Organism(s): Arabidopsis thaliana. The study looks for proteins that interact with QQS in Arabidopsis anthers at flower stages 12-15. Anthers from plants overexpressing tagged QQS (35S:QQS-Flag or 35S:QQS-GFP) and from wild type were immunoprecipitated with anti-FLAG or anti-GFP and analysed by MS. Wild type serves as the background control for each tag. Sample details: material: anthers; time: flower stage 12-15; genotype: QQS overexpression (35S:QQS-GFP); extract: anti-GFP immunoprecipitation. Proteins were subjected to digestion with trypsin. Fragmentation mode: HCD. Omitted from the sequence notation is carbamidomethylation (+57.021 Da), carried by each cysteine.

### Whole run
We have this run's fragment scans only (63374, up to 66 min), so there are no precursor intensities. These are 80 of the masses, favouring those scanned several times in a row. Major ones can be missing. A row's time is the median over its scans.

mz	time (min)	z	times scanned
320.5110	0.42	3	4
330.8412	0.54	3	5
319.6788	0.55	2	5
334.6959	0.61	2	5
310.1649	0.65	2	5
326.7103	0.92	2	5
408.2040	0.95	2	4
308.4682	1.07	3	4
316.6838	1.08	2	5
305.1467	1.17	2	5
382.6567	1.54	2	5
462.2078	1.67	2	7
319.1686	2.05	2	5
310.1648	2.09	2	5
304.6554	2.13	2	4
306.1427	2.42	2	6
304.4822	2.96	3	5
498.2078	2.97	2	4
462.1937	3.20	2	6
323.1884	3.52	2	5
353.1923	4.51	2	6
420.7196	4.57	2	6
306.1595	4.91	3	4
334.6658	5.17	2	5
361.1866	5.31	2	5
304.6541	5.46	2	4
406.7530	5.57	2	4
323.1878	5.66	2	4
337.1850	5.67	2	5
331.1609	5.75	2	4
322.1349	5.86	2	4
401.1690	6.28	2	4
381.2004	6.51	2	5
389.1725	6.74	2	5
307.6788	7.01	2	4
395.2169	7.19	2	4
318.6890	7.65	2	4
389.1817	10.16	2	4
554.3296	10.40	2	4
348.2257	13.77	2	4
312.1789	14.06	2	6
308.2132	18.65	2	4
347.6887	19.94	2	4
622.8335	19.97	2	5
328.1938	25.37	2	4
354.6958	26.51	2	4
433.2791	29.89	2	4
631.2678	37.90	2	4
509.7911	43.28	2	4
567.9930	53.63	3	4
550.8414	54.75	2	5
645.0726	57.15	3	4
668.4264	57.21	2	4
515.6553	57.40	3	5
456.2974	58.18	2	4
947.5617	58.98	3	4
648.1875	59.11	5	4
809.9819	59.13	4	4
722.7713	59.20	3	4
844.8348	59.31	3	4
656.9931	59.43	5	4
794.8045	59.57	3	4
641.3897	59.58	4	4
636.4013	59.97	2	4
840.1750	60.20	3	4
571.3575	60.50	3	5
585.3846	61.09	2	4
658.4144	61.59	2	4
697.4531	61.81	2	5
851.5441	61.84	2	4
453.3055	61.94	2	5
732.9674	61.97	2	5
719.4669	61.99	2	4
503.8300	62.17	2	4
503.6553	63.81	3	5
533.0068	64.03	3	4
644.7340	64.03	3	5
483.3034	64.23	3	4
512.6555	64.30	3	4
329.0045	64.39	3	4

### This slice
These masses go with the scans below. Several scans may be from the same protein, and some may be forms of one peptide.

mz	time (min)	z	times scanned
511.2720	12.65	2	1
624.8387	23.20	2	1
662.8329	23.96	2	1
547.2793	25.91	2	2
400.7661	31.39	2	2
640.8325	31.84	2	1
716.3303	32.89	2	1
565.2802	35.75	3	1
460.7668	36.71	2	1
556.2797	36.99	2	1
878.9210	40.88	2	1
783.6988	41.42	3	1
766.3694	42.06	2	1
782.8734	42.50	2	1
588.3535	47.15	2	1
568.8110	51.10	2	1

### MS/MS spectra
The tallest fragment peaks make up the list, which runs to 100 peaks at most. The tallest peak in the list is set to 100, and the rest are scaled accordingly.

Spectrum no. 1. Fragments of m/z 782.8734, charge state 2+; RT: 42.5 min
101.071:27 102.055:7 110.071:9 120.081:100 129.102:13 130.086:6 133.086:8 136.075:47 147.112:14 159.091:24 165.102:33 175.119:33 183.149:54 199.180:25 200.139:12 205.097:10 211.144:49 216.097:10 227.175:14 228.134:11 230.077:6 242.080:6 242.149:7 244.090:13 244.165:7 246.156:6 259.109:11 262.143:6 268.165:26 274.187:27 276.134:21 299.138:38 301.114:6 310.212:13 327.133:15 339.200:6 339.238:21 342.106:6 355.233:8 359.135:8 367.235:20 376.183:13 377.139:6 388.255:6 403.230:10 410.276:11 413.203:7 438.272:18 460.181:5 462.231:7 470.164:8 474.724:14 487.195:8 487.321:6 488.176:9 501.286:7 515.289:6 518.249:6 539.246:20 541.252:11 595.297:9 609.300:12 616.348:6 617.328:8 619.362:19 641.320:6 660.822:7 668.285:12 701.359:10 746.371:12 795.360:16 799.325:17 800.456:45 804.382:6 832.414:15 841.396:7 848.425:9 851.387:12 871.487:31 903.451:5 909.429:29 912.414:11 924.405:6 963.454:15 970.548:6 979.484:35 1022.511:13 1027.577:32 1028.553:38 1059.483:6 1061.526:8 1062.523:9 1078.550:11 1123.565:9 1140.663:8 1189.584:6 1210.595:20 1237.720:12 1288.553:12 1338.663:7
Suggested sequence: WGDQVFSENLDVR (confident, 99%)
From: Acetyl-coenzyme A synthetase, chloroplastic/glyoxysomal (ACS, B9DGD6)
Matched peaks:
101.071 Imm-Q
102.055 Imm-E
120.081 Imm-F
159.091 Imm-W
175.119 y1
274.187 y2
359.135 b3
470.164 b4-NH3
487.195 b4
595.297 y10-NH3 2+
832.414 y7
979.484 y8
1061.526 y9-NH3
1062.523 y9-NH3 iso1
1078.550 y9
1189.584 y10-NH3
Probably mixed in: LLQSTIYEVDLDR, 2+, precursor 782.92. Ions: b2 227.175, b3 355.233, y3 403.230, y5 617.328, y6 746.371, y7 909.429, y8 1022.511, y9 1123.565, y10 1210.595

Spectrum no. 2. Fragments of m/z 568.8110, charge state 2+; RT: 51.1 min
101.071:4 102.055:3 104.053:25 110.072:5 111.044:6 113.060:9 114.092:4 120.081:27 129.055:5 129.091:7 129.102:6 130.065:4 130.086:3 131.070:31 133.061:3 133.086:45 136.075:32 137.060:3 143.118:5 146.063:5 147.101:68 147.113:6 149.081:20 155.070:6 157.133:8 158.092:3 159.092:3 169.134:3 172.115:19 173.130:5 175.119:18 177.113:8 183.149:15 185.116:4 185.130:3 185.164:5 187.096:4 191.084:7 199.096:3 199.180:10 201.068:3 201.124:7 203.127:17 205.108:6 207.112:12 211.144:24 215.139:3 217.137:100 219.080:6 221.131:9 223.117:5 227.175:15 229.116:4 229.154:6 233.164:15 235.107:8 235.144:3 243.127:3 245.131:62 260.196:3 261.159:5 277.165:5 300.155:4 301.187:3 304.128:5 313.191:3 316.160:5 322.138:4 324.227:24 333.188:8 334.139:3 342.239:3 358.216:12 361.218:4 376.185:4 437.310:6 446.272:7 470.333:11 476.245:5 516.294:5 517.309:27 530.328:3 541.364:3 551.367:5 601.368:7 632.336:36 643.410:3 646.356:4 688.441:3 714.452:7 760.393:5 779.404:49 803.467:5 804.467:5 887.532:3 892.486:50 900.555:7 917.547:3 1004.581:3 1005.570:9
Suggested sequence: MLLFDALSAR (confident, 99%)
From: Adenylyltransferase and sulfurtransferase MOCS3 (MOCS3, Q9ZNW0)
Matched peaks:
104.053 Imm-M
120.081 Imm-F
158.092 y1-NH3
175.119 y1
217.137 a2
245.131 b2
300.155 int(DAL)
316.160 y3-NH3
333.188 y3
334.139 int(FDA)
358.216 b3
376.185 int(LFD)
446.272 y4
517.309 y5
632.336 y6
779.404 y7
892.486 y8
1005.570 y9

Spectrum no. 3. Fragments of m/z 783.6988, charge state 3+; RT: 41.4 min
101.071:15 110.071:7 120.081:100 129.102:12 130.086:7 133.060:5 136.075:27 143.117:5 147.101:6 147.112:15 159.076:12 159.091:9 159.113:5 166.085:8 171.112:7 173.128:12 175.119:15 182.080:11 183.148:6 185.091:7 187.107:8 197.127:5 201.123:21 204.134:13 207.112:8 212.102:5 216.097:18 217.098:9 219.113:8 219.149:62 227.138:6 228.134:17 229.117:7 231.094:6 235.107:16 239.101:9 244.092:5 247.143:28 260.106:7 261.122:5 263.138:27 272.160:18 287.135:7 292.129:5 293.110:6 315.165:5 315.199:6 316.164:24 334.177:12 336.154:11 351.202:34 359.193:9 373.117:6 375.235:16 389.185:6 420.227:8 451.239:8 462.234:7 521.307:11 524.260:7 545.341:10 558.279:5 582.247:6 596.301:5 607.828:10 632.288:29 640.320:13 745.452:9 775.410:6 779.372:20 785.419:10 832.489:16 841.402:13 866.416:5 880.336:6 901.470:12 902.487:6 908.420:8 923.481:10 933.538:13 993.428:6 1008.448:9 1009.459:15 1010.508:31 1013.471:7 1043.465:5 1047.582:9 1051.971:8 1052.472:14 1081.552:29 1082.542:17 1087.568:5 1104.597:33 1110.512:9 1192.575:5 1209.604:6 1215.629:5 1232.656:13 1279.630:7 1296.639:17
Suggested sequence: FVSPGNHEEELTTEFPDCLK (probable, 90%)
From: Tetratricopeptide repeat (TPR)-like superfamily protein (TRAPPC8, F4KCR0)
Matched peaks:
110.071 Imm-H
120.081 Imm-F
129.102 y1-H2O
130.086 y1-NH3
147.112 y1
219.149 a2
247.143 b2
316.164 b3-H2O
334.177 b3
373.117 int(PDC)
420.227 y3
779.372 y6
908.420 y7
1008.448 y17 2+
1009.459 y8
1043.465 y18-NH3 2+
1051.971 y18 2+
1052.472 y18 2+ iso1
1110.512 y9

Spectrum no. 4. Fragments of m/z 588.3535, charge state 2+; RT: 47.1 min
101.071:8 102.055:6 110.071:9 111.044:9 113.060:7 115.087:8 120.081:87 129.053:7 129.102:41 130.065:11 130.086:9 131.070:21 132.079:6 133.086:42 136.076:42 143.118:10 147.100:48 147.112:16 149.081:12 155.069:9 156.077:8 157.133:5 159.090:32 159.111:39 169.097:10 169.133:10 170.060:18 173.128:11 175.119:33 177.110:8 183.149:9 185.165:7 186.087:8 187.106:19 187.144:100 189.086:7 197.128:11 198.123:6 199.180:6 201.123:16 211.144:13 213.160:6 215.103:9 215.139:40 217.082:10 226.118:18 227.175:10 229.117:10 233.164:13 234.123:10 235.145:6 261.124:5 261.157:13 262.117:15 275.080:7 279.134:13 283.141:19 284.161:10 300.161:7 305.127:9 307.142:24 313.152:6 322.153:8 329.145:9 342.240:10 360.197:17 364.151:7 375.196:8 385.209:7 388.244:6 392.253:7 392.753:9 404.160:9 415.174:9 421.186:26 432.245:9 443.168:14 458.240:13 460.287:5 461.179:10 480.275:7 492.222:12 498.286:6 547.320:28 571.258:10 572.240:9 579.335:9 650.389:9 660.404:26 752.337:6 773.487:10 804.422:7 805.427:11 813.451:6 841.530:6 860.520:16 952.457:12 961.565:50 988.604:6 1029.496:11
Suggested sequence: TITSLLSITAR (confident, 99%)
From: ARF guanine-nucleotide exchange factor GNOM (GN, Q42510)
Matched peaks:
175.119 y1
187.144 a2
197.128 b2-H2O
215.139 b2
385.209 b4-H2O
460.287 y4
498.286 b5-H2O
547.320 y5
660.404 y6
773.487 y7
860.520 y8
961.565 y9

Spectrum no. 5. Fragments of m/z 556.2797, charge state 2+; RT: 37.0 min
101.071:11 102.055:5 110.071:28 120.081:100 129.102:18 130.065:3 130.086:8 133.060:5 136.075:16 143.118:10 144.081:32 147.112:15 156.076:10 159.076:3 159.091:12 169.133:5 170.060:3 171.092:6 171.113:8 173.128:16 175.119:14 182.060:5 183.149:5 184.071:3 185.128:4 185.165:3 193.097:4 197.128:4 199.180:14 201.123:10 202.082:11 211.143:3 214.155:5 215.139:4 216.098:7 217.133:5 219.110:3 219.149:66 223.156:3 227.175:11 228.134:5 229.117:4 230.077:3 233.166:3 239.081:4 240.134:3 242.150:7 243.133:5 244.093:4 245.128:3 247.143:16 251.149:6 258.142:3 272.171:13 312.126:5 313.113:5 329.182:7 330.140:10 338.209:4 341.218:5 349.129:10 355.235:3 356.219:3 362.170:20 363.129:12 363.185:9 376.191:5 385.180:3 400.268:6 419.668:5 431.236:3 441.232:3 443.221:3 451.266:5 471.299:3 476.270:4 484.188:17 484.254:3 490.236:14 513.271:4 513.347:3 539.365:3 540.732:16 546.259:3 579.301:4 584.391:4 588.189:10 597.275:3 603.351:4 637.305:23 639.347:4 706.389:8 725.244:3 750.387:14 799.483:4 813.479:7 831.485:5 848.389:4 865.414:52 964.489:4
Suggested sequence: FVDLFNSNR (confident, 99%)
From: Tetratricopeptide repeat (TPR)-like superfamily protein (TRAPPC8, F4KCR0)
Matched peaks:
120.081 Imm-F
175.119 y1
219.149 a2
247.143 b2
362.170 b3
376.191 y3
490.236 y4
637.305 y5
750.387 y6
848.389 y7-NH3
865.414 y7
964.489 y8
Probably mixed in: TVLHPTGPLFDQDSQALKPR, 4+, precursor 555.80. Ions: b2 201.123, y2 272.171, y3 400.268, b4 451.266, y4 513.347, b7 706.389

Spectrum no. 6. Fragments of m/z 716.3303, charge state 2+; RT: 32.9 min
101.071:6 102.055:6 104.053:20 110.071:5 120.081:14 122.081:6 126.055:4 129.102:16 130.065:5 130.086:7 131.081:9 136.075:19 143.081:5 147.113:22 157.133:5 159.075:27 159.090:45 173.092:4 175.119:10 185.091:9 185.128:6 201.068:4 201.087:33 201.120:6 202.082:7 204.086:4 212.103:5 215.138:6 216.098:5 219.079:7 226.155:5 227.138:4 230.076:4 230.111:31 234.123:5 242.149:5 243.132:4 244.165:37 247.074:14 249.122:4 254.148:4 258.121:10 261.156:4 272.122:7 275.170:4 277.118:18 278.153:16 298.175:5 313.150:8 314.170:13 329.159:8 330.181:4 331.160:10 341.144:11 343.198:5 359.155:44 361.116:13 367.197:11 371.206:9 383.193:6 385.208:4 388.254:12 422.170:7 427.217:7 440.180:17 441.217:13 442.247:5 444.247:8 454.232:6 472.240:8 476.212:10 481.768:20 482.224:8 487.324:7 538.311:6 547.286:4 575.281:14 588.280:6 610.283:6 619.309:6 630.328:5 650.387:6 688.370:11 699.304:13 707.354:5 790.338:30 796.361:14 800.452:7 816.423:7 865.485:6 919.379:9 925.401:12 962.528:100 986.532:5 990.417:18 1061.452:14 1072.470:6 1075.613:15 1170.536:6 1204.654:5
Suggested sequence: LAWAAEPEMEER (likely, 80%); else anything else (unlikely, 20%)
From: Cytochrome c1 1, heme protein, mitochondrial (CYC1-1, Q9LK29), if the peptide is right
Matched peaks:
102.055 Imm-E
104.053 Imm-M
157.133 a2
159.090 Imm-W
175.119 y1
185.128 b2
371.206 b3
442.247 b4
790.338 y6
919.379 y7
990.417 y8
1061.452 y9

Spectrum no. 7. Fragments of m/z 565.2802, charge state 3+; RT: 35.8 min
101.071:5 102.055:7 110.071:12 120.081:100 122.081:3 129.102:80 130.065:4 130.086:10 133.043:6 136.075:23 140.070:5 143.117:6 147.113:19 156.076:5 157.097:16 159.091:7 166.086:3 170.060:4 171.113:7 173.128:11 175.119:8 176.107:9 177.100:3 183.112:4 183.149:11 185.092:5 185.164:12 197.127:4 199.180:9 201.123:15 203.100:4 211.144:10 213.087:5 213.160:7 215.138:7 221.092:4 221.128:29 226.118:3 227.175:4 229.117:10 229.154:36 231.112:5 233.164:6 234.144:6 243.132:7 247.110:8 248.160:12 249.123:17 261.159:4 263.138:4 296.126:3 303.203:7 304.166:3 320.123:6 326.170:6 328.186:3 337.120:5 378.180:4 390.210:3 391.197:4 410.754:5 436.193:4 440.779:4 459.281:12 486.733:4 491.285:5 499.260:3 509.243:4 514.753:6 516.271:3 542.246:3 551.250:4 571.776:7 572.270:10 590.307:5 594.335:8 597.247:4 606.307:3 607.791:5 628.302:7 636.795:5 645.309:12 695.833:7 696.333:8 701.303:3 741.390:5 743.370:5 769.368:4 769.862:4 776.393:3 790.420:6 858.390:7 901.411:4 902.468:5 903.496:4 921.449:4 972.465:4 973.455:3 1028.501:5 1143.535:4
Suggested sequence: GVFTFNGIDHDGSVTK (confident, 99%)
From: Probable cinnamyl alcohol dehydrogenase 1 (CAD1, Q9CAI3)
Matched peaks:
110.071 Imm-H
120.081 Imm-F
129.102 a2
130.086 y1-NH3
147.113 y1
157.097 b2
248.160 y2
304.166 b3
491.285 y5
514.753 y10 2+
571.776 y11 2+
606.307 y6
636.795 y12-NH3 2+
645.309 y12 2+
695.833 y13 2+
696.333 y13 2+ iso1
743.370 y7
769.368 y14 2+
858.390 y8
1028.501 y10

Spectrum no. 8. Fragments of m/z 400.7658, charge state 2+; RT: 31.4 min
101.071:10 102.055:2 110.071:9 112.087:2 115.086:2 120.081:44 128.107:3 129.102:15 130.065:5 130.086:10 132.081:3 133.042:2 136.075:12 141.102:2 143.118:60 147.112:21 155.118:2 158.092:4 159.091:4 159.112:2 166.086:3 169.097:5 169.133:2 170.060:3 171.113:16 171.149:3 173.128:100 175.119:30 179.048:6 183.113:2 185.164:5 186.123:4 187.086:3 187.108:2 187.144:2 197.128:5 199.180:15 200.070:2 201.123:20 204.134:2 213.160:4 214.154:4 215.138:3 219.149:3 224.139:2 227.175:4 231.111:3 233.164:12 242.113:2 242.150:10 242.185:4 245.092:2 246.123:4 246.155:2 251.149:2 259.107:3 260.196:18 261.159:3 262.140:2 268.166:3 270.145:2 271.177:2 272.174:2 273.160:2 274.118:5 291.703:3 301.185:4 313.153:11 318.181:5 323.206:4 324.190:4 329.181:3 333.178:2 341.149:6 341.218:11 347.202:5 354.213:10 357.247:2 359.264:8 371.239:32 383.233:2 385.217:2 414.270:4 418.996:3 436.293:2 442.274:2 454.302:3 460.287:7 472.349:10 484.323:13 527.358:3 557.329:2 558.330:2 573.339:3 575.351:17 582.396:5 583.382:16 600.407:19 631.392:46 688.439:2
Suggested sequence: SLQLVLK (confident, 99%)
From: ARF guanine-nucleotide exchange factor GNOM (GN, Q42510) (or a close relative)
Matched peaks:
101.071 Imm-Q
129.102 y1-H2O
130.086 y1-NH3
147.112 y1
173.128 a2
183.113 b2-H2O
201.123 b2
242.185 y2-H2O
260.196 y2
301.185 a3
329.181 b3
341.218 int(QLV)
357.247 y6 2+
359.264 y3
454.302 int(LQLV)
472.349 y4
583.382 y5-NH3
600.407 y5

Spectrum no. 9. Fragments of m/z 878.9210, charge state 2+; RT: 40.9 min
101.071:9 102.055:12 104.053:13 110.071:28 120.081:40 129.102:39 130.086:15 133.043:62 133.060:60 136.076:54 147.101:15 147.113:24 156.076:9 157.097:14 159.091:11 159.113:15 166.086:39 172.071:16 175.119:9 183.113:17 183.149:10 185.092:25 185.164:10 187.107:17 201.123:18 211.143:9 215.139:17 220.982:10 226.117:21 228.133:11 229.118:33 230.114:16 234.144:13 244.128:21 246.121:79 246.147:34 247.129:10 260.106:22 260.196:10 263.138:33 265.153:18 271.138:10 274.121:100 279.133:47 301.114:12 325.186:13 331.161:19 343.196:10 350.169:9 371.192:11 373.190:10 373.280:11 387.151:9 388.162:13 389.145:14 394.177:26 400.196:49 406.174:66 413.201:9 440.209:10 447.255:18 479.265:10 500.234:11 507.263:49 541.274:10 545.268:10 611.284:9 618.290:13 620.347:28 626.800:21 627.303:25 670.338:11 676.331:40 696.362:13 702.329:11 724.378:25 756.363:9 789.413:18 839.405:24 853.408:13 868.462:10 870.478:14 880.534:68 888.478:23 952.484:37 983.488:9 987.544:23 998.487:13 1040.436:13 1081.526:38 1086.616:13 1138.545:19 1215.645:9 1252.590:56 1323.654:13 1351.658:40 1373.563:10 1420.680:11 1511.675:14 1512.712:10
Suggested sequence: VYHPNIDLEGNVCLN (confident, 99%)
From: NEDD8-conjugating enzyme Ubc12 (RCE1, Q9SDY5) (or a close relative)
Matched peaks:
102.055 Imm-E
110.071 Imm-H
133.043 Imm-C(cam)
133.060 y1
136.076 Imm-Y
228.133 y2-H2O
229.118 y2-NH3
246.147 y2
263.138 b2
271.138 int(GNV)
301.114 int(EGN)
325.186 int(PNI)
373.190 int(VCL)
388.162 y3-H2O
389.145 y3-NH3
400.196 b3
406.174 y3
440.209 int(PNID)
541.274 b9 2+
611.284 b5
618.290 b11-NH3 2+
626.800 b11 2+
627.303 b11 2+ iso1
676.331 b12 2+
724.378 b6
839.405 b7
952.484 b8
1081.526 b9
1138.545 b10
1252.590 b11
1351.658 b12
1511.675 b13

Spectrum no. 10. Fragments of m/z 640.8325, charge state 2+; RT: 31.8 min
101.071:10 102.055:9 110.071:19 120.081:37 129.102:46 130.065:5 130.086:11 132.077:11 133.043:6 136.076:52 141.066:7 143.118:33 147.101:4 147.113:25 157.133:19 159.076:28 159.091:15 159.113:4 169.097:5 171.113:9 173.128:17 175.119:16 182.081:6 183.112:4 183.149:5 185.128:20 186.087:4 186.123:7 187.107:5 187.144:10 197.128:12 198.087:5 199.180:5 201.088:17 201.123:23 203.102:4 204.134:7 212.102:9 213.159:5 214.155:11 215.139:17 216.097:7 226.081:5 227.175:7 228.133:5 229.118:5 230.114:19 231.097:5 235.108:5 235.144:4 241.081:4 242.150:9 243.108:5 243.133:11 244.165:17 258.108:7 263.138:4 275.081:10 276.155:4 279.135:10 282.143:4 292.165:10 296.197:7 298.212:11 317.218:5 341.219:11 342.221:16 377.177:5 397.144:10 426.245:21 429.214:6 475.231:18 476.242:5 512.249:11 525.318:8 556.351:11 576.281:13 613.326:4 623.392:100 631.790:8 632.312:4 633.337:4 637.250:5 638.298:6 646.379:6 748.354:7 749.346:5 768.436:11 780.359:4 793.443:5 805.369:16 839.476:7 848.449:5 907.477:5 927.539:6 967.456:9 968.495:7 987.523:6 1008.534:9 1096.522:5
Suggested sequence: LTVSEIYPACK (confident, 99%)
From: Protein kinase, putative (T9L24.36, Q9FX38)
Matched peaks:
102.055 Imm-E
129.102 y1-H2O
130.086 y1-NH3
133.043 Imm-C(cam)
136.076 Imm-Y
147.113 y1
187.144 a2
197.128 b2-H2O
215.139 b2
296.197 b3-H2O
475.231 y4
632.312 p-NH3 2+
638.298 y5
967.456 y8

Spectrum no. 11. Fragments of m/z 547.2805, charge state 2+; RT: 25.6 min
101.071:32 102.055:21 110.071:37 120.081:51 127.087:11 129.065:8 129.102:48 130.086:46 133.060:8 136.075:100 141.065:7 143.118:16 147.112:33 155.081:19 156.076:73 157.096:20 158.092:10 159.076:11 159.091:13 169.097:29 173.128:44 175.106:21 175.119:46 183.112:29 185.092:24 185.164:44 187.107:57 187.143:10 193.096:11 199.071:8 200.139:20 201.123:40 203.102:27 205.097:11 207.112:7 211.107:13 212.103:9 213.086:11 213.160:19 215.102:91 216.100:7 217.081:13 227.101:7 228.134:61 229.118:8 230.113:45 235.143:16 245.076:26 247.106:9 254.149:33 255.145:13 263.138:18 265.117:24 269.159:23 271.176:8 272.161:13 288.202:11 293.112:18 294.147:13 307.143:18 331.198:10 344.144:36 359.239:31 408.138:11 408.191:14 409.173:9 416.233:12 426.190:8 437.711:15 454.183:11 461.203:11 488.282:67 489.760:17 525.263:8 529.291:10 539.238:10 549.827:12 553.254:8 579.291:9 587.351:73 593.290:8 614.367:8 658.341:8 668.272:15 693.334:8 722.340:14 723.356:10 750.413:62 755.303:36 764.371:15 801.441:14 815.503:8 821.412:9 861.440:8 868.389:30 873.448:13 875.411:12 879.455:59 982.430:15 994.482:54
Suggested sequence: VDEYVEALR (confident, 99%)
From: Adenylyltransferase and sulfurtransferase MOCS3 (MOCS3, Q9ZNW0)
Matched peaks:
102.055 Imm-E
136.075 Imm-Y
158.092 y1-NH3
175.119 y1
187.107 a2
215.102 b2
271.176 y2-NH3
288.202 y2
344.144 b3
359.239 y3
408.138 int(DEY)
488.282 y4
587.351 y5
750.413 y6
861.440 y7-H2O
879.455 y7
994.482 y8

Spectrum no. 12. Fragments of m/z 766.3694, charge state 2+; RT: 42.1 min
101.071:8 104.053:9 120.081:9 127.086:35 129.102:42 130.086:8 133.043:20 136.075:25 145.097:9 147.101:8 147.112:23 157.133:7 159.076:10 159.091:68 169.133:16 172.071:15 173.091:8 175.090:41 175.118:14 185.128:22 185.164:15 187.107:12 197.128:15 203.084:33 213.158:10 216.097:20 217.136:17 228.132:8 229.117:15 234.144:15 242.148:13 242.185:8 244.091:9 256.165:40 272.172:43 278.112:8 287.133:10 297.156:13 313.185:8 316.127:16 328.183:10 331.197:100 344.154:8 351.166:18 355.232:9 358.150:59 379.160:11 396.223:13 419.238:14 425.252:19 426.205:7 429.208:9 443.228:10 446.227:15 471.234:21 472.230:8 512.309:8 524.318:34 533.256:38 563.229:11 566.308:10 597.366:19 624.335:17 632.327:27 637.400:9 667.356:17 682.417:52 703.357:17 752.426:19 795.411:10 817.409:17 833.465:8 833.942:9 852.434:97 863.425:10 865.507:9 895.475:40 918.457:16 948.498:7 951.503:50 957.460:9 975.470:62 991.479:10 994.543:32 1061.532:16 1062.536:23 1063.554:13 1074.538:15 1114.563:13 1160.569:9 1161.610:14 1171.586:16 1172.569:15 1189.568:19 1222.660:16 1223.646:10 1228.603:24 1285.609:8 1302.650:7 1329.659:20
Suggested sequence: AMTGGYVGQTFFPR (confident, 99%)
From: NEDD8-conjugating enzyme Ubc12 (RCE1, Q9SDY5)
Matched peaks:
101.071 Imm-Q
104.053 Imm-M
120.081 Imm-F
136.075 Imm-Y
175.090 a2
175.118 y1
203.084 b2
216.097 int(TGG)
272.172 y2
278.112 int(GGY)
287.133 int(GQT)
379.160 int(TGGY)
419.238 y3
563.229 b6-H2O
566.308 y4
667.356 y5
795.411 y6
852.434 y7
951.503 y8
1114.563 y9
1171.586 y10
1228.603 y11
1329.659 y12

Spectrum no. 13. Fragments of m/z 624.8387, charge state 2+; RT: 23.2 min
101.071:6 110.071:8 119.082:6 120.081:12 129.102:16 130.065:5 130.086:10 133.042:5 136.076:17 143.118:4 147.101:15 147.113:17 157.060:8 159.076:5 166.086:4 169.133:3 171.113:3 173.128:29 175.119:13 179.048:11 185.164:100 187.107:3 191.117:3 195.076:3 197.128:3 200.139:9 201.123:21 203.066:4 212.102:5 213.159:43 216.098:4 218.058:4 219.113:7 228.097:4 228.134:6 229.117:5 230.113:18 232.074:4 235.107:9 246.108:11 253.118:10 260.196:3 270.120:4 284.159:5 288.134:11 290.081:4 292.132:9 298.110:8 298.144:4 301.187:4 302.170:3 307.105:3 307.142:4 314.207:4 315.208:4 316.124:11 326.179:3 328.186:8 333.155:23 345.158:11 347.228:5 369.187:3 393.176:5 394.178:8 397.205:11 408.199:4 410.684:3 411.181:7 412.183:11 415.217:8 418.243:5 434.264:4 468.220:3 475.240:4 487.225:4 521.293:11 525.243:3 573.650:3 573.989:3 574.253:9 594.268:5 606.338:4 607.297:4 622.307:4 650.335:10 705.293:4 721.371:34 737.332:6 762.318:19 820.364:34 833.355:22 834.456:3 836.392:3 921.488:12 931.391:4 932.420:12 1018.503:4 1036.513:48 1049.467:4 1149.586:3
Suggested sequence: VIDSIAESSSLK (confident, 99%)
From: Cytochrome P450 71B26 (CYP71B26, Q9LTL0)
Matched peaks:
129.102 y1-H2O
130.086 y1-NH3
147.113 y1
185.164 a2
213.159 b2
260.196 y2
328.186 b3
347.228 y3
397.205 b4-H2O
415.217 b4
434.264 y4
521.293 y5
650.335 y6
721.371 y7
834.456 y8
921.488 y9
1018.503 y10-H2O
1036.513 y10

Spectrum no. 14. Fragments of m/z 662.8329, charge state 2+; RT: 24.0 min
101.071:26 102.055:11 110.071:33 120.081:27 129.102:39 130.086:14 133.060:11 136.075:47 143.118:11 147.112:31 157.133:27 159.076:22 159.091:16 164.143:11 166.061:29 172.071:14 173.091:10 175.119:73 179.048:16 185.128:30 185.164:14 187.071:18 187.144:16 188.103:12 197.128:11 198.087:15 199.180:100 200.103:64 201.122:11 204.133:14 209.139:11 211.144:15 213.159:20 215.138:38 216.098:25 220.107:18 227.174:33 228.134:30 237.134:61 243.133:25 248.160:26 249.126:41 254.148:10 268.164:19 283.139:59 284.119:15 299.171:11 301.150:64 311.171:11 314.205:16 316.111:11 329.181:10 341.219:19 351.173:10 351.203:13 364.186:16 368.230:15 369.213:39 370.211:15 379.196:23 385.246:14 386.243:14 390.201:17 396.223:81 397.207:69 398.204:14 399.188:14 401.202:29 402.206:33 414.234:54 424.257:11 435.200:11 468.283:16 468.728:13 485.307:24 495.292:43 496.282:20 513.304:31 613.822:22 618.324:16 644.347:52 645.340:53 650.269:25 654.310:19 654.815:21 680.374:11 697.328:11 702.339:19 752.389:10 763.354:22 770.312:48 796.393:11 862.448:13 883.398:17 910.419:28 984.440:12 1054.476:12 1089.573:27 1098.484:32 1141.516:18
Suggested sequence: LINTLGCYNEK (confident, 99%)
From: Sporulation-specific protein (At1g22060, F4HZS8)
Matched peaks:
102.055 Imm-E
129.102 y1-H2O
130.086 y1-NH3
136.075 Imm-Y
147.112 y1
199.180 a2
227.174 b2
341.219 b3
390.201 y3
424.257 b4-H2O
654.310 p-NH3 2+
654.815 p-NH3 2+ iso1
770.312 y6
883.398 y7
984.440 y8
1098.484 y9

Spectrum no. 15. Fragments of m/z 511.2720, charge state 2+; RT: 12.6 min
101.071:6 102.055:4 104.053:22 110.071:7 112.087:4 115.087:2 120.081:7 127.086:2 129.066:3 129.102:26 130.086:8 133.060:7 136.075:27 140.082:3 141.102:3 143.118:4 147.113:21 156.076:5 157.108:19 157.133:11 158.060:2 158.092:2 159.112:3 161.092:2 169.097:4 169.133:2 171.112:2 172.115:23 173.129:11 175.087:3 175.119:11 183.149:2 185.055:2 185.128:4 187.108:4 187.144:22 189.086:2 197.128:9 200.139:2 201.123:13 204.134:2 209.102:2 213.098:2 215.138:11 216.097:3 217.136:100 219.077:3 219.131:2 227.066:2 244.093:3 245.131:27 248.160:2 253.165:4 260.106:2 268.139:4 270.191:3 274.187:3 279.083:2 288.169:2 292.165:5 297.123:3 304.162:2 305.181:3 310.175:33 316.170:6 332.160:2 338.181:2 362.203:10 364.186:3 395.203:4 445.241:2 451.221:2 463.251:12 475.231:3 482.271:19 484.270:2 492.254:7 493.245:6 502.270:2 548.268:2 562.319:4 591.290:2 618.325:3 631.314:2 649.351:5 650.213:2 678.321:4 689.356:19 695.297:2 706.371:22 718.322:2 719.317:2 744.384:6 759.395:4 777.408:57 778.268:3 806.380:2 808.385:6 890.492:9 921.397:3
Suggested sequence: MLAGSVTGGTK (confident, 99%)
From: Probable cinnamyl alcohol dehydrogenase 1 (CAD1, Q9CAI3)
Matched peaks:
101.071 int(AG-CO)
104.053 Imm-M
129.066 int(AG)
129.102 y1-H2O
130.086 y1-NH3
147.113 y1
157.133 int(LA-CO)
159.112 int(SV-CO)
169.097 int(SV-H2O)
173.129 int(VT-CO)
185.128 int(LA)
187.108 int(SV)
201.123 int(VT)
216.097 int(AGS)
217.136 a2
245.131 b2
248.160 y2
305.181 y3
316.170 b3
362.203 y4
445.241 y5-H2O
463.251 y5
502.270 p-H2O 2+
562.319 y6
649.351 y7
706.371 y8
759.395 y9-H2O
777.408 y9
890.492 y10

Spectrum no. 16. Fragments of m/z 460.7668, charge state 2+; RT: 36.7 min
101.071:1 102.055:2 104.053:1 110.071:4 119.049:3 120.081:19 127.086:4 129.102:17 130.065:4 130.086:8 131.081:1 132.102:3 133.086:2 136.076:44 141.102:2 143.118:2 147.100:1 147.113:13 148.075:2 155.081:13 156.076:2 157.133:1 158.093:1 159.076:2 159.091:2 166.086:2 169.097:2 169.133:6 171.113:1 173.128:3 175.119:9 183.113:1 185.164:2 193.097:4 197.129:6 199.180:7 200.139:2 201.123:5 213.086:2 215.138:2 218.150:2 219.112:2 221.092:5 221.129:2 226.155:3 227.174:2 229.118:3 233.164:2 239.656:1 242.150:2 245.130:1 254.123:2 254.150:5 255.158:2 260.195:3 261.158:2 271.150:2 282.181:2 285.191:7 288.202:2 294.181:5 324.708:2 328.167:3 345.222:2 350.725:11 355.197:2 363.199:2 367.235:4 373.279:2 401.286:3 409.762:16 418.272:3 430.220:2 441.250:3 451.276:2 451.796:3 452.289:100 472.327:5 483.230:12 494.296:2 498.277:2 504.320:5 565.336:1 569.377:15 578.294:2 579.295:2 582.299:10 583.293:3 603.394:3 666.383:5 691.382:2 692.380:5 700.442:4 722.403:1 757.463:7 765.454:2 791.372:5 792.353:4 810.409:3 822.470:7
Suggested sequence: YGPVMLLK (confident, 99%)
From: Cytochrome P450 71B26 (CYP71B26, Q9LTL0) (or a close relative)
Matched peaks:
104.053 Imm-M
129.102 y1-H2O
130.086 y1-NH3
136.076 Imm-Y
147.113 y1
193.097 a2
221.092 b2
254.150 int(GPV)
260.195 y2
328.167 int(PVM)
350.725 y6 2+
373.279 y3
441.250 int(PVML)
504.320 y4
603.394 y5
700.442 y6
757.463 y7

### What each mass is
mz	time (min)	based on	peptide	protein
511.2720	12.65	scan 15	MLAGSVTGGTK	CAD1
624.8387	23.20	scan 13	VIDSIAESSSLK	CYP71B26
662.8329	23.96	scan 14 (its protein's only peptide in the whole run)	LINTLGCYNEK	Sporulation-specific protein (F4HZS8) (rests on one peptide)
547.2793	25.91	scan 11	VDEYVEALR	MOCS3
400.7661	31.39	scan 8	SLQLVLK	GN (or a close relative)
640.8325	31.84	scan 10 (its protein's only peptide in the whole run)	LTVSEIYPACK	T9L24.36 (rests on one peptide)
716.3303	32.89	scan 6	LAWAAEPEMEER (uncertain)	CYC1-1, if the peptide is right
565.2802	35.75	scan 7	GVFTFNGIDHDGSVTK	CAD1
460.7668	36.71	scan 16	YGPVMLLK	CYP71B26 (or a close relative)
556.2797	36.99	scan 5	FVDLFNSNR	TRAPPC8
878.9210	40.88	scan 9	VYHPNIDLEGNVCLN	RCE1 (or a close relative)
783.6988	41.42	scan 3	FVSPGNHEEELTTEFPDCLK	TRAPPC8
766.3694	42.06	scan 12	AMTGGYVGQTFFPR	RCE1
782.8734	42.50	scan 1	WGDQVFSENLDVR	ACS
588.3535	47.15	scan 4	TITSLLSITAR	GN
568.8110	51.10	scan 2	MLLFDALSAR	MOCS3

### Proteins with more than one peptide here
- Scans 2 and 11: 2 peptides of Adenylyltransferase and sulfurtransferase MOCS3 (MOCS3, Q9ZNW0). These scans cover residues 163-171 and 284-293 of its 464 residues.
- Scans 3 and 5: 2 peptides of Tetratricopeptide repeat (TPR)-like superfamily protein (TRAPPC8, F4KCR0). These scans cover residues 170-178 and 835-854 of its 1272 residues.
- Scans 4 and 8: 2 peptides of ARF guanine-nucleotide exchange factor GNOM (GN, Q42510). These scans cover residues 1104-1110 and 1146-1156 of its 1451 residues. 1 of the peptides could also come from a close relative.
- Scans 7 and 15: 2 peptides of Probable cinnamyl alcohol dehydrogenase 1 (CAD1, Q9CAI3). These scans cover residues 118-133 and 294-304 of its 355 residues.
- Scans 9 and 12: 2 peptides of NEDD8-conjugating enzyme Ubc12 (RCE1, Q9SDY5). These scans cover residues 101-115 and 169-182 of its 184 residues. 1 of the peptides could also come from a close relative.
- Scans 13 and 16: 2 peptides of Cytochrome P450 71B26 (CYP71B26, Q9LTL0). These scans cover residues 62-69 and 154-165 of its 500 residues. 1 of the peptides could also come from a close relative.